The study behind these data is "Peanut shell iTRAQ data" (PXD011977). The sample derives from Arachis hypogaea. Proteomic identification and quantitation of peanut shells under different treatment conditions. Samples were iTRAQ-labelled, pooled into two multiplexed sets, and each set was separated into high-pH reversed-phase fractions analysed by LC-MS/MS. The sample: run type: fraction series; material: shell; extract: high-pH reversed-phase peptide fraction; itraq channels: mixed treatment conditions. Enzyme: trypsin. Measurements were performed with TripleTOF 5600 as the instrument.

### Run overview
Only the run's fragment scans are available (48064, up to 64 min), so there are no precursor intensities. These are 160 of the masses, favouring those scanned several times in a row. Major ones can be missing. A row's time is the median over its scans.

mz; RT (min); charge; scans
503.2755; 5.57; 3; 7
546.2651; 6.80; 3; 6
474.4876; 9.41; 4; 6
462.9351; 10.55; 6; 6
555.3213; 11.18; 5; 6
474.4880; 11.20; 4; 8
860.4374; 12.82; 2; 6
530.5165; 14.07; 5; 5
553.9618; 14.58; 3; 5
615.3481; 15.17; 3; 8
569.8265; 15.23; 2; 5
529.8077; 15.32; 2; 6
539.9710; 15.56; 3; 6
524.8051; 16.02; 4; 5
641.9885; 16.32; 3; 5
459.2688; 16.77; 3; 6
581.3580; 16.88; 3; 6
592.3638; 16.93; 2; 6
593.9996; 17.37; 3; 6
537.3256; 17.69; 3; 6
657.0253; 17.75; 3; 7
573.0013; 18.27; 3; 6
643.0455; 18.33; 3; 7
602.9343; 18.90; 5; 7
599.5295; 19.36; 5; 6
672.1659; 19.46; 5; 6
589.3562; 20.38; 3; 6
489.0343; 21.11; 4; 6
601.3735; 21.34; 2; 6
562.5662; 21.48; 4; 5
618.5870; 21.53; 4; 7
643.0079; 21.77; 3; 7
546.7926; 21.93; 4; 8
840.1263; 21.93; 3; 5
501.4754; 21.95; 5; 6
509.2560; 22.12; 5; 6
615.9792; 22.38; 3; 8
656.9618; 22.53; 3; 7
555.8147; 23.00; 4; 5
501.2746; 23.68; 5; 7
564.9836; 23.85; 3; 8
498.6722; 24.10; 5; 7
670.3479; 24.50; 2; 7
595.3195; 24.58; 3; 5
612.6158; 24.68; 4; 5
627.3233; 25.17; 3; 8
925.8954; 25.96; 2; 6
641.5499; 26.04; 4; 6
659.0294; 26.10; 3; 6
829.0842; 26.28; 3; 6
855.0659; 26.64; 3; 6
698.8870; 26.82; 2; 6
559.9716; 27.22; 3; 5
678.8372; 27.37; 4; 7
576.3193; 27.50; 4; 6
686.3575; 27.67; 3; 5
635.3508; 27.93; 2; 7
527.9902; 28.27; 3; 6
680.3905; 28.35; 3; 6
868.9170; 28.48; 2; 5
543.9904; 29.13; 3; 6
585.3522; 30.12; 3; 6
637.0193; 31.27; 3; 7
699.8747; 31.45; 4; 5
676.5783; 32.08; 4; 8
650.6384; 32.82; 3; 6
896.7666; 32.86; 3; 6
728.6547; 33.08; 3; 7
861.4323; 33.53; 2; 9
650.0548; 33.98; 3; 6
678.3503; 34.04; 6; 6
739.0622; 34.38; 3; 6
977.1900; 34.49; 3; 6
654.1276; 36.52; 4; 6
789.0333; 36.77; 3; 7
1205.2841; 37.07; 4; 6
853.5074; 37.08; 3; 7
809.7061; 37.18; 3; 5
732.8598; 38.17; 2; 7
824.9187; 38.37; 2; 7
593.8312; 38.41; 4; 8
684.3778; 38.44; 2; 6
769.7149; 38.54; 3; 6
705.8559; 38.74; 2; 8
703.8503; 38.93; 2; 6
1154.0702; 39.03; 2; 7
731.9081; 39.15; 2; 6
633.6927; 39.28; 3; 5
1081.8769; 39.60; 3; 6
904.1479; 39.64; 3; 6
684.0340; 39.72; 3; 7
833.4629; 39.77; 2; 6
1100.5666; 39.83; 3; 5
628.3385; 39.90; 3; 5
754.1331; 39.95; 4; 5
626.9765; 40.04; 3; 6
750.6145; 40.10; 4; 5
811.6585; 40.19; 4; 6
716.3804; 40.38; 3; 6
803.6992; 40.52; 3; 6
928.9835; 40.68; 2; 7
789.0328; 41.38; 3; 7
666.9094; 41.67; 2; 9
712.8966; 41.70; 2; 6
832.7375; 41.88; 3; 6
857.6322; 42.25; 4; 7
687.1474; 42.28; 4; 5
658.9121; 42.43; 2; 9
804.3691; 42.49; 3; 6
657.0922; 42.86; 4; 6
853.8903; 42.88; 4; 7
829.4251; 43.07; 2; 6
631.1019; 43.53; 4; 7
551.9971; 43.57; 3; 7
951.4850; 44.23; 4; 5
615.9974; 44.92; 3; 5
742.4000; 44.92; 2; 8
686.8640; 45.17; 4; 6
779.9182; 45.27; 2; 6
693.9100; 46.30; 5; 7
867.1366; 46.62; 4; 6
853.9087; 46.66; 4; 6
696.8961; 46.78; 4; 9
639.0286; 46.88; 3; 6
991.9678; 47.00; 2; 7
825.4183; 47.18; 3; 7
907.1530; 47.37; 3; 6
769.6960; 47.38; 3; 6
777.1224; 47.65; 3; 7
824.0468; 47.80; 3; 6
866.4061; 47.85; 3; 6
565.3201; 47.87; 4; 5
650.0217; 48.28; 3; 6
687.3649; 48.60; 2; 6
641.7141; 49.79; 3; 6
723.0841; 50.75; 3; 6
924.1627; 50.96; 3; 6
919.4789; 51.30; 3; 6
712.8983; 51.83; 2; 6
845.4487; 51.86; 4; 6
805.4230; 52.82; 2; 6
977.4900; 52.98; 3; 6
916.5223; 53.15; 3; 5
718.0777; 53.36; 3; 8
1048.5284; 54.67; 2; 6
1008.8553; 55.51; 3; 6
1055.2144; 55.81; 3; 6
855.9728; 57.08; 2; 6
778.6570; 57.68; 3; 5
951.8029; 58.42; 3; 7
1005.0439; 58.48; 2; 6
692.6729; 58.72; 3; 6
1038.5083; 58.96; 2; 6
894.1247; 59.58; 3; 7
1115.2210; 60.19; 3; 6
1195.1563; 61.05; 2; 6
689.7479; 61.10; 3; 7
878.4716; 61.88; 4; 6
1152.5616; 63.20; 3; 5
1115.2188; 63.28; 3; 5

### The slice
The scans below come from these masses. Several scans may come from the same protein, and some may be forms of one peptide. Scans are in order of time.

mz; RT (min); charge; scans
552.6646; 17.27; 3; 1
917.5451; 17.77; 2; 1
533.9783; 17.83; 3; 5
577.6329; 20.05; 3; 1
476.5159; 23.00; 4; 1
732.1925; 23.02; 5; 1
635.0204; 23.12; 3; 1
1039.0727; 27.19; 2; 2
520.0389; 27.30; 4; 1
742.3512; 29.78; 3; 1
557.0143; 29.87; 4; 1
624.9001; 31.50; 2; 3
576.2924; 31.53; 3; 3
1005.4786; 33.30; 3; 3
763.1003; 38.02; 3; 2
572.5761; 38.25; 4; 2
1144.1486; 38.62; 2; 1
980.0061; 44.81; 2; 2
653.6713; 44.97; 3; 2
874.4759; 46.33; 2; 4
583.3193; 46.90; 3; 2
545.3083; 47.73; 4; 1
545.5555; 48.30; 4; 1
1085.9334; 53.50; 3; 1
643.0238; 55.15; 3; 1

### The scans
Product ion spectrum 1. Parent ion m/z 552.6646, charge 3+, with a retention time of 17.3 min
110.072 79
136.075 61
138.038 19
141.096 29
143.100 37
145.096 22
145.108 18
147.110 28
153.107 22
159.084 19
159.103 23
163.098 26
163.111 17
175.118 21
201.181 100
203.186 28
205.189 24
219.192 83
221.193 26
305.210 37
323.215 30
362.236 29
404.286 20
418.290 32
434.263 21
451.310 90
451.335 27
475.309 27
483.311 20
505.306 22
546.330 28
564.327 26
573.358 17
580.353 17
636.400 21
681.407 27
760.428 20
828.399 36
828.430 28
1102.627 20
Assigned peaks: none
Best match: none found

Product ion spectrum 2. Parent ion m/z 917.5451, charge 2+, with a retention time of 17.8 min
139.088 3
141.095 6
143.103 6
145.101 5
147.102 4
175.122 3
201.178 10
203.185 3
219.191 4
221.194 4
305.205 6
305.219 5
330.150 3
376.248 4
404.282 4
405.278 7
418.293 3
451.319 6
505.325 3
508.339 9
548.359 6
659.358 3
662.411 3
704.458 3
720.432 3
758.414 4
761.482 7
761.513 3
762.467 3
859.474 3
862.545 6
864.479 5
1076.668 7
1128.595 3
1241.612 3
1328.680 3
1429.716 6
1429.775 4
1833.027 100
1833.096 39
Assigned peaks: 451.319 [y1], 508.339 [y2], 704.458 [y4], 761.482 [y5], 862.545 [y6], 1076.668 [y8], 659.358 [b4], 859.474 [b6]
Best match: (itraq8)-PGAEVTITGPVGK(itraq8)
Chance of being right: 0.90

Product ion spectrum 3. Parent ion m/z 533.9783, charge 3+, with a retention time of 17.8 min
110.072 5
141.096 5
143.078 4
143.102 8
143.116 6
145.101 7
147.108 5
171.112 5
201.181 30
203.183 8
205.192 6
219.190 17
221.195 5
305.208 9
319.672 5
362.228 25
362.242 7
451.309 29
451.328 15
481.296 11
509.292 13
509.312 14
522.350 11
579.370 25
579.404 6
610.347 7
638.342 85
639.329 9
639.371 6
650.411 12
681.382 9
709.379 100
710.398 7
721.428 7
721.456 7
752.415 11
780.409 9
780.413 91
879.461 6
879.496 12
Assigned peaks: 451.309 [y1], 522.350 [y2], 579.370 [y3], 650.411 [y4], 721.456 [y5], 362.228 [b1], 509.312 [b2], 638.342 [b3], 709.379 [b4], 780.413 [b5], 879.496 [b6], 481.296 [a2], 610.347 [a3], 681.382 [a4], 143.116 [int(AV-CO)], 171.112 [int(AV)], 305.208 [intact tag]
Best match: (itraq8)-GFEAAVAAGAK(itraq8)
Chance of being right: 0.99

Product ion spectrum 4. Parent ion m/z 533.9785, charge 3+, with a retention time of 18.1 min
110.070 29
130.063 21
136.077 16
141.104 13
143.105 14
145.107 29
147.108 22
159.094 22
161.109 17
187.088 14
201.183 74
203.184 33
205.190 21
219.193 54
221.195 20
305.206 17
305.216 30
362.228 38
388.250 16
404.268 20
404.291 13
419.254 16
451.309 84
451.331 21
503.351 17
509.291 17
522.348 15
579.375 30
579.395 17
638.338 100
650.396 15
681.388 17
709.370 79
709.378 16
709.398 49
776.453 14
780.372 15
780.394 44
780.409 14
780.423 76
Same precursor as scan 3 and at about the same time. Shared peaks include scan 3's b1, b3, b4, b5, y1, y2, y3 and y4.
Assigned peaks: 451.309 [y1], 522.348 [y2], 579.375 [y3], 650.396 [y4], 362.228 [b1], 509.291 [b2], 638.338 [b3], 709.378 [b4], 780.423 [b5]
Best match: (itraq8)-GFEAAVAAGAK(itraq8)
Chance of being right: 0.99

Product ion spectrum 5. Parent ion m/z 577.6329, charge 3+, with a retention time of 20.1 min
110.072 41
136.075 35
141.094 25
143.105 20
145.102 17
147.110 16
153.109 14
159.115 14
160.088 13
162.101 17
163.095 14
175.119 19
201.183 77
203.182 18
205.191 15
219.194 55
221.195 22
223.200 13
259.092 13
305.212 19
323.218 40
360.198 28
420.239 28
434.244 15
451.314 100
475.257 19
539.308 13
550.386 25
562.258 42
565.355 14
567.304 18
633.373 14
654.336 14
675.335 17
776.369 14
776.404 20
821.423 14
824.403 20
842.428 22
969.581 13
Assigned peaks: 175.119 [y1], 360.198 [y3], 562.258 [y5], 675.335 [y6], 776.404 [y7], 420.239 [b1], 567.304 [b2], 654.336 [b3], 842.428 [b5], 824.403 [b5-H2O], 539.308 [a2], 305.212 [intact tag]
Best match: (itraq8)-DFSSTITLSN(deam)GQR
Chance of being right: 0.95

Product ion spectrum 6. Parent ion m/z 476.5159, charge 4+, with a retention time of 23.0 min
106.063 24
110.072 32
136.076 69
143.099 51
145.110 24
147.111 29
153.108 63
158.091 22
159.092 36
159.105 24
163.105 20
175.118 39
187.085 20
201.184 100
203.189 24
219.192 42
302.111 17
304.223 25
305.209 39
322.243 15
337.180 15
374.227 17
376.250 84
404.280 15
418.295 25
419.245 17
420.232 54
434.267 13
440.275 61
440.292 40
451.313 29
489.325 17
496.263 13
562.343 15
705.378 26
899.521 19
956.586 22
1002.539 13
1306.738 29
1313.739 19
Assigned peaks: 175.118 [y1], 899.521 [y4], 1313.739 [y7], 420.232 [b1], 705.378 [b4], 158.091 [y1-NH3], 562.343 [a3], 136.076 [Y immonium], 159.092 [W immonium], 305.209 [intact tag]
Best match: (itraq8)-DGIDWIEYK(itraq8)R
Chance of being right: 0.98

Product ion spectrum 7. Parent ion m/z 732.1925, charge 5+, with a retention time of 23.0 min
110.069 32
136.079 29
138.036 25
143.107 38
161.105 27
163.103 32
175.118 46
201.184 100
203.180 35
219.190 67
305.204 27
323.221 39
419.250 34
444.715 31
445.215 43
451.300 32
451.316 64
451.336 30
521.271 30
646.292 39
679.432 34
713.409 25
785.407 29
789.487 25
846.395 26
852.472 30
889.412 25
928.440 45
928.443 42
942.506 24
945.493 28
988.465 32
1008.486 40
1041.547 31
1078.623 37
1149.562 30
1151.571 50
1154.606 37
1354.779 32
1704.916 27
Assigned peaks: 451.316 [y1], 852.472 [y6], 1151.571 [b21 2+], 1041.547 [y20-H2O 2+], 110.069 [H immonium]
Best match: (itraq8)-DFVGHGTHTLSTAGGNFVAGASVFAVGN(deam)GTAK(itraq8)
Chance of being right: 0.35
Next best: (itraq8)-GEMLELSPDEERIMIRDIALSSQSNSK(itraq8) (prob. 0.05); (itraq8)-DFVGHGTHTLSTAGGNFVAGASVFAVGNGTAK(itraq8) at M+1 (prob. 0.05)

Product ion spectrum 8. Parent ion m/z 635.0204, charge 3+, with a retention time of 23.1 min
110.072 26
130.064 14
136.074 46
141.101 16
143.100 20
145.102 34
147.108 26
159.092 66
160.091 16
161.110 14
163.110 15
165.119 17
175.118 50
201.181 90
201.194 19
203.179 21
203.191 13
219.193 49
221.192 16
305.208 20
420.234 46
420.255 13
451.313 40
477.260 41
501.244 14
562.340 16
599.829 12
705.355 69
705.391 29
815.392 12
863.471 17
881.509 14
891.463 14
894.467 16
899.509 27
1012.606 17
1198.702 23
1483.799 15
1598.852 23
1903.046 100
The same neutral mass as scan 6, at another charge and at about the same time. Shared peaks include that scan's b1, y1 and y4.
Assigned peaks: 175.118 [y1], 899.509 [y4], 1012.606 [y5], 1198.702 [y6], 1483.799 [y9], 420.234 [b1], 477.260 [b2], 705.355 [b4], 891.463 [b5], 881.509 [y4-H2O], 705.391 [y8-NH3 2+], 562.340 [a3], 1903.046 [precursor], 136.074 [Y immonium], 159.092 [W immonium]
Best match: (itraq8)-DGIDWIEYK(itraq8)R
Chance of being right: 0.99

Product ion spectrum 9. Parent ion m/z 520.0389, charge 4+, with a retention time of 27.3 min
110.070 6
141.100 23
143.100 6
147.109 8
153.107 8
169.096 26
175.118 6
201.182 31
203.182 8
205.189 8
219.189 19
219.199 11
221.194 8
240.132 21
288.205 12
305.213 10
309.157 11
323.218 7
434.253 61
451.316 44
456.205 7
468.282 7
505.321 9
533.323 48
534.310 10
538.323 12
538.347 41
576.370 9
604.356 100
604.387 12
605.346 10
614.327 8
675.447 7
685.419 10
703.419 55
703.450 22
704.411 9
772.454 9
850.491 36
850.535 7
Assigned peaks: 451.316 [y1], 538.347 [y2], 685.419 [y3], 772.454 [y4], 614.327 [y9 2+], 434.253 [b1], 533.323 [b2], 604.356 [b3], 703.419 [b4], 850.491 [b5], 505.321 [a2], 576.370 [a3], 141.100 [int(PA-CO)], 169.096 [int(PA)], 240.132 [int(PAA)], 456.205 [int(PAASE)], 305.213 [intact tag]
Best match: (itraq8)-EVAVFPAASESFSK(itraq8)
Chance of being right: 0.99

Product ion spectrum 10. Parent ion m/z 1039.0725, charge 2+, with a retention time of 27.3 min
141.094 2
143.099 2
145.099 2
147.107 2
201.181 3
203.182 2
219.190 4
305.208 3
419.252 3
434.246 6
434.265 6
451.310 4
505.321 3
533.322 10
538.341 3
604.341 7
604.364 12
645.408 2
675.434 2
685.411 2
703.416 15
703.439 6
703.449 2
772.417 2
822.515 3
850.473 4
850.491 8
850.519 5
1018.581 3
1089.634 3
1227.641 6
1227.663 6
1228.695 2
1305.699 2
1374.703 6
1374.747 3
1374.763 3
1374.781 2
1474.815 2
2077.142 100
Same neutral mass as scan 9, at another charge and at about the same time. Recurring here: scan 9's b2, b3, b5, y1, y2 and y3.
Assigned peaks: 451.310 [y1], 538.341 [y2], 685.411 [y3], 1227.663 [y9], 1374.703 [y10], 533.322 [b2], 604.364 [b3], 703.439 [b4], 850.491 [b5], 1018.581 [b7], 1089.634 [b8], 1305.699 [b10], 505.321 [a2], 675.434 [a4], 2077.142 [precursor]
Best match: (itraq8)-EVAVFPAASESFSK(itraq8)
Chance of being right: 0.99

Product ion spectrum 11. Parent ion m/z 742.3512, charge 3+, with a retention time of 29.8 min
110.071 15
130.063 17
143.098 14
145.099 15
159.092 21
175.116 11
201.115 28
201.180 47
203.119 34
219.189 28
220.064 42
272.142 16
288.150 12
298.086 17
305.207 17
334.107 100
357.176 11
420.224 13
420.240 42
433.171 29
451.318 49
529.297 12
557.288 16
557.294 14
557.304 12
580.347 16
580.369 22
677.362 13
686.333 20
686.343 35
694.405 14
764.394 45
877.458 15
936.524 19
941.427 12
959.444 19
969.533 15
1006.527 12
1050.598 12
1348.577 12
Assigned peaks: 175.116 [y1], 677.362 [y6], 764.394 [y7], 877.458 [y8], 1006.527 [y9], 420.240 [b1], 557.294 [b2], 686.343 [b3], 959.444 [b5], 1348.577 [b8], 941.427 [b5-H2O], 529.297 [a2], 110.071 [H immonium], 159.092 [W immonium]
Best match: (itraq8)-DHEWSMEEISSSLTNR
Chance of being right: 0.99

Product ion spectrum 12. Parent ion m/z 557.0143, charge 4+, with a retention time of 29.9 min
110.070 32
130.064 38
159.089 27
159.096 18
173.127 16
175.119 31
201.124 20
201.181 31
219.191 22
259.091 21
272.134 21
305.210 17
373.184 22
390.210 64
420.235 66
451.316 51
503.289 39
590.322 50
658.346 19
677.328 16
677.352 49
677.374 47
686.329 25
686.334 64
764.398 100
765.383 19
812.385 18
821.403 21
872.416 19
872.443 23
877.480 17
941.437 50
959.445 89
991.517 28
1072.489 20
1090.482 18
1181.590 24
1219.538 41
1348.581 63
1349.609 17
The same neutral mass as scan 11, in a different charge state and at about the same time. Recurring here: that scan's b1, b3, b5, b8, y1, y6 and y7.
Assigned peaks: 175.119 [y1], 390.210 [y3], 503.289 [y4], 590.322 [y5], 677.352 [y6], 764.398 [y7], 877.480 [y8], 677.328 [y12 2+], 420.235 [b1], 686.334 [b3], 872.416 [b4], 959.445 [b5], 1090.482 [b6], 1219.538 [b7], 1348.581 [b8], 272.134 [y2-NH3], 373.184 [y3-NH3], 941.437 [b5-H2O], 1072.489 [b6-H2O], 658.346 [a3], 173.127 [int(IS-CO)], 201.124 [int(IS)], 259.091 [int(EE)], 110.070 [H immonium], 305.210 [intact tag]
Best match: (itraq8)-DHEWSMEEISSSLTNR
Chance of being right: 0.99

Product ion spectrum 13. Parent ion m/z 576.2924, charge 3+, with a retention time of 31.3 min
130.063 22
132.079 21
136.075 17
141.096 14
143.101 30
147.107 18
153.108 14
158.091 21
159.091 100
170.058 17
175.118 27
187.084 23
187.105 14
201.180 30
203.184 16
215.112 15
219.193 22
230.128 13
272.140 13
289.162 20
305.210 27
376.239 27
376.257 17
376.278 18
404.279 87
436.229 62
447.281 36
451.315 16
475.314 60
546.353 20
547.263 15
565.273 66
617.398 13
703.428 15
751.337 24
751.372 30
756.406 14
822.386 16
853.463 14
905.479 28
Assigned peaks: 175.118 [y1], 289.162 [y3], 436.229 [y4], 565.273 [y5], 822.386 [y7], 404.279 [b1], 475.314 [b2], 703.428 [b4], 905.479 [b6], 158.091 [y1-NH3], 215.112 [y2-NH3], 272.140 [y3-NH3], 547.263 [y5-H2O], 159.091 [W immonium], 305.210 [intact tag]
Best match: (itraq8)-VALDSDAWEFGGR
Chance of being right: 0.99

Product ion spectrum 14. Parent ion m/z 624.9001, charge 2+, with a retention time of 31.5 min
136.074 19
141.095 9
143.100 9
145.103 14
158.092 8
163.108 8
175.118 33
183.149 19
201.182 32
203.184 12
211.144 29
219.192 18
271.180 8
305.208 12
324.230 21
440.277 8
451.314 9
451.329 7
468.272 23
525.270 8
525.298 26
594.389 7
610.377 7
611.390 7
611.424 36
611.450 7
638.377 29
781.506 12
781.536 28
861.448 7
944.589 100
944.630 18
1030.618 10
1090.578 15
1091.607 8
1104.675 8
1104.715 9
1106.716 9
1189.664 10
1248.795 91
Assigned peaks: 175.118 [y1], 611.424 [y5], 781.536 [y7], 468.272 [b1], 525.298 [b2], 638.377 [b3], 158.092 [y1-NH3], 271.180 [y2-NH3], 594.389 [y5-NH3], 440.277 [a1], 610.377 [a3], 1248.795 [precursor], 324.230 [int(IPI)], 136.074 [Y immonium]
Best match: (itraq8)-YGIPIIIR
Chance of being right: 0.95

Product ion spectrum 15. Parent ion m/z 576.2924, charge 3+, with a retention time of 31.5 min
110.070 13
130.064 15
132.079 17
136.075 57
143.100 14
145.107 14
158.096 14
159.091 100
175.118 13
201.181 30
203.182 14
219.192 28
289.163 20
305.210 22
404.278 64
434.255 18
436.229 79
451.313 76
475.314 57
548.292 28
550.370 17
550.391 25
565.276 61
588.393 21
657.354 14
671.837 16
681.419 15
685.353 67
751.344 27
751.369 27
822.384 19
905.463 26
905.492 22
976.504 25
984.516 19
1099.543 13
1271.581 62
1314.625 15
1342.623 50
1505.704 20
The same precursor as scan 13 and at about the same time. Shared peaks include that scan's b1, b2, b6, y1, y3, y4, y5 and y7.
Assigned peaks: 175.118 [y1], 289.163 [y3], 436.229 [y4], 565.276 [y5], 751.344 [y6], 822.384 [y7], 404.278 [b1], 475.314 [b2], 588.393 [b3], 905.492 [b6], 976.504 [b7], 159.091 [W immonium], 305.210 [intact tag]
Best match: (itraq8)-VALDSDAWEFGGR
Chance of being right: 0.99
Further peaks fit a co-eluting peptide: (itraq8)-ENHWLDDGAYLMVK(itraq8), 4+, precursor 575.55. Ions: 451.313 [y1], 548.292 [b2], 681.419 [y3], 685.353 [b3], 984.516 [b5], 1099.543 [b6], 1271.581 [b8], 1342.623 [b9]

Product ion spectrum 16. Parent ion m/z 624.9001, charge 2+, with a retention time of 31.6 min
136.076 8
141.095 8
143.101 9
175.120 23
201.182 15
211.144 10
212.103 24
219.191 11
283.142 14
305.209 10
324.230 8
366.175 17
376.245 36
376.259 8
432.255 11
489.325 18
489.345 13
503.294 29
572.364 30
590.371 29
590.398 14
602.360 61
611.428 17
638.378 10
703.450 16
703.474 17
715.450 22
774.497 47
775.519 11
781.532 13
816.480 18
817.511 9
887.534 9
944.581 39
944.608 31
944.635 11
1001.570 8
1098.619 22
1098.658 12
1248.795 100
Same precursor as scan 14 and at about the same time. Recurring here: that scan's b3, y1, y5 and y7.
Assigned peaks: 175.120 [y1], 611.428 [y5], 781.532 [y7], 638.378 [b3], 1248.795 [precursor], 136.076 [Y immonium]
Best match: (itraq8)-YGIPIIIR
Chance of being right: 0.90
Further peaks fit a co-eluting peptide: (itraq8)-AITLAPNATIVAVASR, 3+, precursor 624.71. Ions: 432.255 [y4], 503.294 [y5], 602.360 [y6], 715.450 [y7], 887.534 [y9], 1001.570 [y10], 1098.619 [y11]

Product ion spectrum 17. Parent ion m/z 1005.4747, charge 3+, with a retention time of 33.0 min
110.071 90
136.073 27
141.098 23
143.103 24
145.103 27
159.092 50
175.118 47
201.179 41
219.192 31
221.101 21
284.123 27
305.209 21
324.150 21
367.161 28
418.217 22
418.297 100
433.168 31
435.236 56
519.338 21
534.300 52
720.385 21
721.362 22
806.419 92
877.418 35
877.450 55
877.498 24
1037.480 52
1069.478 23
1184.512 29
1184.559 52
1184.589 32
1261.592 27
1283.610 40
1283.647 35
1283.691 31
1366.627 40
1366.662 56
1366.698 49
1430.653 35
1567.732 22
Assigned peaks: 175.118 [y1], 435.236 [y3], 534.300 [y4], 1037.480 [y9], 1184.559 [y10], 1283.610 [y11], 1430.653 [y12], 1567.732 [y13], 877.418 [y14 2+], 1069.478 [y18 2+], 418.297 [b1], 519.338 [b2], 806.419 [b5], 877.450 [b6], 1261.592 [b10], 418.217 [y3-NH3], 1366.662 [y12-CH4SO], 284.123 [int(DAP)], 110.071 [H immonium], 136.073 [Y immonium], 159.092 [W immonium], 305.209 [intact tag]
Best match: (itraq8)-ITGDDAPGETWHM(ox)VFSTEGEVPYR
Chance of being right: 0.99

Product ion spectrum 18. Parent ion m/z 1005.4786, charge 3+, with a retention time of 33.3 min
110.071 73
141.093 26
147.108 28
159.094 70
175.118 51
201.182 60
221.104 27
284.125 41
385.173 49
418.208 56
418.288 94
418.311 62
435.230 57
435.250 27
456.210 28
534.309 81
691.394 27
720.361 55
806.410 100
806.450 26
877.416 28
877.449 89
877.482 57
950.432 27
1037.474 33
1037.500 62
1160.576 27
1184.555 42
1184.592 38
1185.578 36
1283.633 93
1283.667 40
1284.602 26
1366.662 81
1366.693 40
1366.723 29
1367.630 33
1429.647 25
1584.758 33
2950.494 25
Same precursor as scan 17 and at about the same time. The peaks in common include scan 17's b6, y1, y3, y4, y9, y10, y11 and y14 2+.
Assigned peaks: 175.118 [y1], 435.230 [y3], 534.309 [y4], 720.361 [y6], 1037.500 [y9], 1184.555 [y10], 1283.633 [y11], 877.416 [y14 2+], 691.394 [b4], 806.410 [b5], 877.449 [b6], 1160.576 [b9], 1584.758 [b12], 418.208 [y3-NH3], 1366.662 [y12-CH4SO], 284.125 [int(DAP)], 385.173 [int(PGET)], 110.071 [H immonium], 159.094 [W immonium]
Best match: (itraq8)-ITGDDAPGETWHM(ox)VFSTEGEVPYR
Chance of being right: 0.99

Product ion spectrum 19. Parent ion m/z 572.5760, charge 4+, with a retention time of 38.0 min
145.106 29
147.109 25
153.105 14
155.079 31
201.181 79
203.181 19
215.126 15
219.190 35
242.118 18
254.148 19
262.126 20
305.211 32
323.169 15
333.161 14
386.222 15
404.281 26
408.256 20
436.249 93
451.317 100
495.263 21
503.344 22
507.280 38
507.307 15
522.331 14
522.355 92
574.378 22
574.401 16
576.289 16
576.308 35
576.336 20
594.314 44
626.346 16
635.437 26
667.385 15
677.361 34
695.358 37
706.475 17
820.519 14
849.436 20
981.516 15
Assigned peaks: 451.317 [y1], 522.355 [y2], 635.437 [y3], 706.475 [y4], 820.519 [y5], 436.249 [b1], 507.280 [b2], 594.314 [b3], 695.358 [b4], 849.436 [b6], 576.308 [b3-H2O], 677.361 [b4-H2O], 408.256 [a1], 155.079 [int(PG)], 254.148 [int(PGV)], 305.211 [intact tag]
Best match: (itraq8)-MASTPGVSATLFNALAK(itraq8)
Chance of being right: 0.99

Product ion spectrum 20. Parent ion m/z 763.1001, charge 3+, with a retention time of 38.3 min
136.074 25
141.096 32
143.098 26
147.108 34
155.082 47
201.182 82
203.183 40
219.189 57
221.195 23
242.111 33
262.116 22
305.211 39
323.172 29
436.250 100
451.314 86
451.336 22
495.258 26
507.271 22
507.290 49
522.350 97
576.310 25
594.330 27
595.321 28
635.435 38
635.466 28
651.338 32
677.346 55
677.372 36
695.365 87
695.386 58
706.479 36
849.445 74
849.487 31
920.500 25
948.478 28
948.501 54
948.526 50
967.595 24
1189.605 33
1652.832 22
The same neutral mass as scan 19, at another charge and at about the same time. The peaks in common include scan 19's b1, b2, b4, b6, y1, y2, y3 and y4.
Assigned peaks: 451.314 [y1], 522.350 [y2], 635.435 [y3], 706.479 [y4], 967.595 [y6], 436.250 [b1], 507.290 [b2], 594.330 [b3], 695.365 [b4], 849.445 [b6], 948.501 [b7], 1652.832 [b14], 576.310 [b3-H2O], 677.372 [b4-H2O], 1189.605 [b10-H2O], 155.082 [int(PG)], 262.116 [int(FN)], 305.211 [intact tag]
Best match: (itraq8)-MASTPGVSATLFNALAK(itraq8)
Chance of being right: 0.99

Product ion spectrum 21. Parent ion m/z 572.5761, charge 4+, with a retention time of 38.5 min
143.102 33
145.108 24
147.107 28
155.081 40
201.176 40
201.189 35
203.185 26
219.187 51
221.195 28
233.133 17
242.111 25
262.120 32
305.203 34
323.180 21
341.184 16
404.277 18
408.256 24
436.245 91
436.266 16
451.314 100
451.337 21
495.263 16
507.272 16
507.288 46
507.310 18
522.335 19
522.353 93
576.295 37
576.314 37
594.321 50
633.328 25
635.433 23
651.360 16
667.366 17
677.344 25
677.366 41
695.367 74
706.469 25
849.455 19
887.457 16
Same precursor as scan 19 and at about the same time. Recurring here: scan 19's b2, b3, b4, b6, y1, y2, y3 and y4.
Assigned peaks: 451.314 [y1], 522.353 [y2], 635.433 [y3], 706.469 [y4], 436.245 [b1], 507.288 [b2], 594.321 [b3], 695.367 [b4], 849.455 [b6], 576.314 [b3-H2O], 677.366 [b4-H2O], 408.256 [a1], 155.081 [int(PG)], 262.120 [int(FN)]
Best match: (itraq8)-MASTPGVSATLFNALAK(itraq8)
Chance of being right: 0.99

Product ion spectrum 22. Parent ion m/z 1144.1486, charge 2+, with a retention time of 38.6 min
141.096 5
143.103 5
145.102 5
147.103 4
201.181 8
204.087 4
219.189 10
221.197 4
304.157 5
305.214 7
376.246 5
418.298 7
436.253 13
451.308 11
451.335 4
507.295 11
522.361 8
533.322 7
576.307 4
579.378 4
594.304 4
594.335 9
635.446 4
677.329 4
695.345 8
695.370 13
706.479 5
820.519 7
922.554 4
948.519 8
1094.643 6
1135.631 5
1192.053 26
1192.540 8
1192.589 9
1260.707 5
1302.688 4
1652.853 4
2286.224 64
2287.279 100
Same neutral mass as scan 20, at another charge and at about the same time. The peaks in common include that scan's b1, b2, b4, b7, b14, y2, y3 and y4.
Assigned peaks: 522.361 [y2], 635.446 [y3], 706.479 [y4], 820.519 [y5], 436.253 [b1], 507.295 [b2], 695.370 [b4], 948.519 [b7], 1652.853 [b14], 576.307 [b3-H2O], 1302.688 [b11-H2O], 1135.631 [precursor-NH3 2+], 305.214 [intact tag]
Best match: (itraq8)-MASTPGVSATLFNALAK(itraq8)
Chance of being right: 0.99

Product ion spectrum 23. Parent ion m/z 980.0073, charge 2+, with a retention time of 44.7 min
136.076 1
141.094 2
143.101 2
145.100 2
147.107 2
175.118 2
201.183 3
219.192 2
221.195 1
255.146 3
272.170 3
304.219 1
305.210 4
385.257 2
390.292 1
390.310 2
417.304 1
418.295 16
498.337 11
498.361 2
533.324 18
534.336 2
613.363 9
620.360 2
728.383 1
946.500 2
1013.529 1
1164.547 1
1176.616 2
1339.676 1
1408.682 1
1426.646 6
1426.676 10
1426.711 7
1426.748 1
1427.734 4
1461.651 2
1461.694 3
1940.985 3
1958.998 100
Assigned peaks: 175.118 [y1], 272.170 [y2], 385.257 [y3], 498.337 [y4], 613.363 [y5], 728.383 [y6], 946.500 [y8], 1339.676 [y11], 1426.676 [y12], 418.295 [b1], 533.324 [b2], 620.360 [b3], 1013.529 [b6], 1461.651 [b10], 255.146 [y2-NH3], 1408.682 [y12-H2O], 1958.998 [precursor], 136.076 [Y immonium], 305.210 [intact tag]
Best match: (itraq8)-IN(deam)SYTEFADN(deam)ILPR
Chance of being right: 0.99

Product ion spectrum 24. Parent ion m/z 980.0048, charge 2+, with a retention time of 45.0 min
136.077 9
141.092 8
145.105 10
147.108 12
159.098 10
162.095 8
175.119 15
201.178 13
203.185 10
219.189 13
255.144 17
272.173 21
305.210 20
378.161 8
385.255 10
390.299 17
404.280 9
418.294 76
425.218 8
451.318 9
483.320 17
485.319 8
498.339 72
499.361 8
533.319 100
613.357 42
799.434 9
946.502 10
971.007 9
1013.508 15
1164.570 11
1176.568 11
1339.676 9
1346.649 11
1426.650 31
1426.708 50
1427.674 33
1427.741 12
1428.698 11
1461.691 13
Same precursor as scan 23 and at about the same time. Shared peaks include that scan's b6, y1, y2, y3, y4, y5, y8 and y11.
Assigned peaks: 175.119 [y1], 272.173 [y2], 385.255 [y3], 498.339 [y4], 613.357 [y5], 799.434 [y7], 946.502 [y8], 1176.568 [y10], 1339.676 [y11], 1426.708 [y12], 418.294 [b1], 533.319 [b2], 1013.508 [b6], 1346.649 [b9], 1461.691 [b10], 255.144 [y2-NH3], 390.299 [a1], 971.007 [precursor-H2O 2+], 136.077 [Y immonium]
Best match: (itraq8)-IN(deam)SYTEFADN(deam)ILPR
Chance of being right: 0.99

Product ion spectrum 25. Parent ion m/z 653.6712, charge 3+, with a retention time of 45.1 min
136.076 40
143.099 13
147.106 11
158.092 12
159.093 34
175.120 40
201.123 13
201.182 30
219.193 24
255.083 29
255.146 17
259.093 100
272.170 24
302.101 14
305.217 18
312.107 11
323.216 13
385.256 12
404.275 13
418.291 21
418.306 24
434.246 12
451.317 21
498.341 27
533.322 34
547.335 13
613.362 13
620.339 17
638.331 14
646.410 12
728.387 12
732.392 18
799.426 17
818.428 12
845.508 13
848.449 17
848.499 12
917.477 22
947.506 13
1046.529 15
Same neutral mass as scan 24, in a different charge state and at about the same time. Recurring here: scan 24's b1, b2, y1, y2, y3, y4, y5 and y7.
Assigned peaks: 175.120 [y1], 272.170 [y2], 385.256 [y3], 498.341 [y4], 613.362 [y5], 728.387 [y6], 799.426 [y7], 418.291 [b1], 533.322 [b2], 158.092 [y1-NH3], 255.146 [y2-NH3], 136.076 [Y immonium]
Best match: (itraq8)-IN(deam)SYTEFADN(deam)ILPR
Chance of being right: 0.95

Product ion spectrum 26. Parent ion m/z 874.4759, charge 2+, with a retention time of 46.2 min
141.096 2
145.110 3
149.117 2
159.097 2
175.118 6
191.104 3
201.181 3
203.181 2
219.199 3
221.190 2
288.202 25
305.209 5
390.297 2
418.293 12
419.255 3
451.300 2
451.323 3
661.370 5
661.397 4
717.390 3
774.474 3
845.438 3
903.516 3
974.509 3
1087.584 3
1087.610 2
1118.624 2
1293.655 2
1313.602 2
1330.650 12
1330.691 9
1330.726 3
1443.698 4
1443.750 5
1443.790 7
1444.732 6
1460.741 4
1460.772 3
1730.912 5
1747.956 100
Assigned peaks: 175.118 [y1], 288.202 [y2], 717.390 [y6], 845.438 [y7], 974.509 [y8], 1087.584 [y9], 1330.650 [y11], 418.293 [b1], 661.370 [b3], 774.474 [b4], 903.516 [b5], 1460.741 [b10], 1313.602 [y11-NH3], 1443.750 [b10-NH3], 390.297 [a1], 305.209 [intact tag]
Best match: (itraq8)-INELEQSINDLR
Chance of being right: 0.99

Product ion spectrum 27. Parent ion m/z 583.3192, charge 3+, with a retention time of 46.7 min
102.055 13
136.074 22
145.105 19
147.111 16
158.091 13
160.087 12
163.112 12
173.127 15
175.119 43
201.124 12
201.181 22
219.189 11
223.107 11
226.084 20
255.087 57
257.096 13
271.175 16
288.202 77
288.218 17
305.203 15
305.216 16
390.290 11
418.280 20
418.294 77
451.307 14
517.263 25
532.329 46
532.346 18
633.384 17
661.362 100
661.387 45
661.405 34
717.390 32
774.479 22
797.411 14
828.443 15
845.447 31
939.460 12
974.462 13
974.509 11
The same neutral mass as scan 26, in a different charge state. Recurring here: that scan's b1, b4, y1, y2, y6, y7 and y8.
Assigned peaks: 175.119 [y1], 288.202 [y2], 517.263 [y4], 717.390 [y6], 845.447 [y7], 974.509 [y8], 418.294 [b1], 532.346 [b2], 661.387 [b3], 774.479 [b4], 158.091 [y1-NH3], 271.175 [y2-NH3], 633.384 [a3], 173.127 [int(SI-CO)], 201.124 [int(SI)], 102.055 [E immonium]
Best match: (itraq8)-INELEQSINDLR
Chance of being right: 0.99

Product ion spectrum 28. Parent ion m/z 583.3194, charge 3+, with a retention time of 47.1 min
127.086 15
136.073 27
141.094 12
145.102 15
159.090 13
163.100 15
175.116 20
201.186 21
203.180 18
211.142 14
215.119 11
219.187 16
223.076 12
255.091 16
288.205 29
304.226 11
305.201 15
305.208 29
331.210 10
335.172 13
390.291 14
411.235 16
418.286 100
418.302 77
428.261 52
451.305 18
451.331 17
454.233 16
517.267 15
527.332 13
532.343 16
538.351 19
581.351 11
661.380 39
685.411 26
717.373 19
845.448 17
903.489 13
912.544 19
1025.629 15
The same precursor as scan 27 and at about the same time. Shared peaks include that scan's b1, b2, b3, y1, y2, y4 and y7.
Assigned peaks: 175.116 [y1], 288.205 [y2], 517.267 [y4], 845.448 [y7], 418.302 [b1], 532.343 [b2], 661.380 [b3]
Best match: (itraq8)-INELEQSINDLR
Chance of being right: 0.99

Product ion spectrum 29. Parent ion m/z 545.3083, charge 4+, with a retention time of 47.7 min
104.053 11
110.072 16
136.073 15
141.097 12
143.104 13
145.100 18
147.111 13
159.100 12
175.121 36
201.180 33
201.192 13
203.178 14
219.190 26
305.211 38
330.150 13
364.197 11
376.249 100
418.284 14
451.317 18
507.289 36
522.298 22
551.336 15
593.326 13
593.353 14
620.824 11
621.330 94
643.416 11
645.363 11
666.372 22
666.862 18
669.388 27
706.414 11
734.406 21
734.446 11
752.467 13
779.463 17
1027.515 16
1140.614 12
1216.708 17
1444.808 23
Assigned peaks: 175.121 [y1], 522.298 [y4], 551.336 [y6 2+], 1216.708 [y7], 666.372 [y8 2+], 1444.808 [y9], 779.463 [y10 2+], 376.249 [b1], 507.289 [b2], 621.330 [b3], 734.406 [b4], 104.053 [M immonium], 305.211 [intact tag]
Best match: (itraq8)-AMNLLDDK(itraq8)FSFLR
Chance of being right: 0.99

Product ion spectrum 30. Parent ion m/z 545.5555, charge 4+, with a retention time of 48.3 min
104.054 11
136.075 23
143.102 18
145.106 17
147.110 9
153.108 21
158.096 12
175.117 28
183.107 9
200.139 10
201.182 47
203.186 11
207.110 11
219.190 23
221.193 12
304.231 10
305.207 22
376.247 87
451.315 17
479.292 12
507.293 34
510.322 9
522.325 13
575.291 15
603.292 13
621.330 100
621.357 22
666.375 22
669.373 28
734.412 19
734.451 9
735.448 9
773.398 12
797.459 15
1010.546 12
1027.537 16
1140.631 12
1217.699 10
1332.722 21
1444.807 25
Assigned peaks: 175.117 [y1], 669.373 [y5], 666.375 [y8 2+], 1444.807 [y9], 376.247 [b1], 507.293 [b2], 621.330 [b3], 734.412 [b4], 479.292 [a2], 104.054 [M immonium]
Best match: (itraq8)-AMNLLDDK(itraq8)FSFLR at M+1
Chance of being right: 0.99

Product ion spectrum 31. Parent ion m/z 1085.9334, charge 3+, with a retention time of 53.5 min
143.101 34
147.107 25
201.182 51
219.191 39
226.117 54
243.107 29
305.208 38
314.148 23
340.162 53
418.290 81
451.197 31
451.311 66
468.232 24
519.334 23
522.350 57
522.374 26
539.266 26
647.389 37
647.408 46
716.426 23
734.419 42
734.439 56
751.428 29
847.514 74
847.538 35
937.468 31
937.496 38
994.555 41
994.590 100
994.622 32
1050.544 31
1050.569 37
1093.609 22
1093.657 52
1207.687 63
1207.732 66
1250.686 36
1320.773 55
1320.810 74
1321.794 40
Assigned peaks: 451.311 [y1], 522.350 [y2], 751.428 [y4], 937.496 [y6], 1050.569 [y7], 1250.686 [y9], 418.290 [b1], 519.334 [b2], 647.408 [b4], 734.439 [b5], 847.514 [b6], 994.590 [b7], 1093.657 [b8], 1207.687 [b9], 1320.773 [b10], 716.426 [b5-H2O], 226.117 [int(PQ)], 243.107 [int(QN)], 340.162 [int(PQN)]
Best match: (itraq8)-ITGASLFVNLPQNQAFSLIDANDAK(itraq8)
Chance of being right: 0.99

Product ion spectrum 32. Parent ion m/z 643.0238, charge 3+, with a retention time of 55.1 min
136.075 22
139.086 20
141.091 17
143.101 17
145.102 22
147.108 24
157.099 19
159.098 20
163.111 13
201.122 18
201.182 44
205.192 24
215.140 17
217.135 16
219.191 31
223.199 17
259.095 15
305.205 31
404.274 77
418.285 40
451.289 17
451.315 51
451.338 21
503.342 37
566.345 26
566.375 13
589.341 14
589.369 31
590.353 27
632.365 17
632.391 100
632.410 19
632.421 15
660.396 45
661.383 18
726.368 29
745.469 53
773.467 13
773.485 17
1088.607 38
Assigned peaks: 451.315 [y1], 566.345 [y2], 726.368 [y3], 404.274 [b1], 503.342 [b2], 632.391 [b3], 745.469 [b4], 1088.607 [b7]
Best match: (itraq8)-VVELLDDLC(cam)DK(itraq8)
Chance of being right: 0.99

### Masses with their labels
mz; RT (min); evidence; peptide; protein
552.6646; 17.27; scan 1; not assigned; -
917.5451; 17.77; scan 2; (itraq8)-PGAEVTITGPVGK(itraq8); Ferredoxin--NADP reductase, chloroplastic (A0A445EUV7)
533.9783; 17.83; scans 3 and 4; (itraq8)-GFEAAVAAGAK(itraq8); hydroxymethylglutaryl-CoA lyase (A0A444X932)
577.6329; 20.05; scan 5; (itraq8)-DFSSTITLSN(deam)GQR; Subtilisin-like protease (A0A444ZQU9)
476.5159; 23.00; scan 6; (itraq8)-DGIDWIEYK(itraq8)R; Ferredoxin--NADP reductase, chloroplastic (A0A445EUV7)
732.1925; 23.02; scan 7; (itraq8)-DFVGHGTHTLSTAGGNFVAGASVFAVGN(deam)GTAK(itraq8) (only a guess); Subtilisin-like protease (A0A444ZQU9), if the peptide is right
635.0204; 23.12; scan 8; (itraq8)-DGIDWIEYK(itraq8)R; Ferredoxin--NADP reductase, chloroplastic (A0A445EUV7)
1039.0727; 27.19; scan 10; (itraq8)-EVAVFPAASESFSK(itraq8); hydroxymethylglutaryl-CoA lyase (A0A444X932)
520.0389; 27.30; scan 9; (itraq8)-EVAVFPAASESFSK(itraq8); hydroxymethylglutaryl-CoA lyase (A0A444X932)
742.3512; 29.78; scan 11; (itraq8)-DHEWSMEEISSSLTNR; 1,4-alpha-glucan-branching enzyme 1, chloroplastic/amyloplastic (A0A445CD40)
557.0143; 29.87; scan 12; (itraq8)-DHEWSMEEISSSLTNR; 1,4-alpha-glucan-branching enzyme 1, chloroplastic/amyloplastic (A0A445CD40)
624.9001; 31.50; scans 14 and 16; (itraq8)-YGIPIIIR; ACT domain-containing protein (A0A445AAT5)
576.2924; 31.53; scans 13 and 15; (itraq8)-VALDSDAWEFGGR; a variant or close relative of 1,4-alpha-glucan-branching enzyme 1, chloroplastic/amyloplastic (A0A445CD40)
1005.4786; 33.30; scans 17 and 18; (itraq8)-ITGDDAPGETWHM(ox)VFSTEGEVPYR; Ferredoxin--NADP reductase, chloroplastic (A0A445EUV7)
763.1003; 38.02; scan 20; (itraq8)-MASTPGVSATLFNALAK(itraq8); ACT domain-containing protein (A0A445AAT5)
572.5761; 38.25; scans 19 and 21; (itraq8)-MASTPGVSATLFNALAK(itraq8); ACT domain-containing protein (A0A445AAT5)
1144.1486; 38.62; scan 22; (itraq8)-MASTPGVSATLFNALAK(itraq8); ACT domain-containing protein (A0A445AAT5)
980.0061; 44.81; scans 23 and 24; (itraq8)-IN(deam)SYTEFADN(deam)ILPR; a variant or close relative of 1,4-alpha-glucan-branching enzyme 1, chloroplastic/amyloplastic (A0A445CD40)
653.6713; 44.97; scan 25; (itraq8)-IN(deam)SYTEFADN(deam)ILPR; a variant or close relative of 1,4-alpha-glucan-branching enzyme 1, chloroplastic/amyloplastic (A0A445CD40)
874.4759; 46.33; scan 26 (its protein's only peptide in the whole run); (itraq8)-INELEQSINDLR; Heat shock factor-binding protein (A0A445CME2) (rests on one peptide)
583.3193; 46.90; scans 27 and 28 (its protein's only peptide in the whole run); (itraq8)-INELEQSINDLR; Heat shock factor-binding protein (A0A445CME2) (rests on one peptide)
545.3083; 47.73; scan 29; (itraq8)-AMNLLDDK(itraq8)FSFLR; 1,4-alpha-glucan-branching enzyme 1, chloroplastic/amyloplastic (A0A445CD40)
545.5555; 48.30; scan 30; (itraq8)-AMNLLDDK(itraq8)FSFLR at M+1; 1,4-alpha-glucan-branching enzyme 1, chloroplastic/amyloplastic (A0A445CD40)
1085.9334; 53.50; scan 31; (itraq8)-ITGASLFVNLPQNQAFSLIDANDAK(itraq8); Subtilisin-like protease (A0A444ZQU9)
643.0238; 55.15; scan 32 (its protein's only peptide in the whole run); (itraq8)-VVELLDDLC(cam)DK(itraq8); DUF3456 domain-containing protein (A0A445BRR1) (rests on one peptide)

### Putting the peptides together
- Scans 2, 6, 8, 17 and 18: 3 peptides of Ferredoxin--NADP reductase, chloroplastic (Ahy_A01g003976, A0A445EUV7). These scans cover residues 97-120, 190-202 and 341-350 of its 363 residues.
- Scans 3, 4, 9 and 10: 2 peptides of hydroxymethylglutaryl-CoA lyase (Ahy_B10g105894, A0A444X932). These scans cover residues 200-224 of its 444 residues.
- Scans 5 and 31: 2 peptides of Subtilisin-like protease (Ahy_B04g073491, A0A444ZQU9). These scans cover residues 373-410 of its 810 residues. Scan 7 may belong here too.
- Scans 11, 12, 13, 15, 23, 24, 25, 29 and 30: 4 peptides of 1,4-alpha-glucan-branching enzyme 1, chloroplastic/amyloplastic (Ahy_A07g034846, A0A445CD40) or of its close relatives.
- Scans 14, 16, 19, 20, 21 and 22: 2 peptides of ACT domain-containing protein (Ahy_B03g068763, A0A445AAT5). These scans cover residues 377-384 and 514-530 of its 932 residues.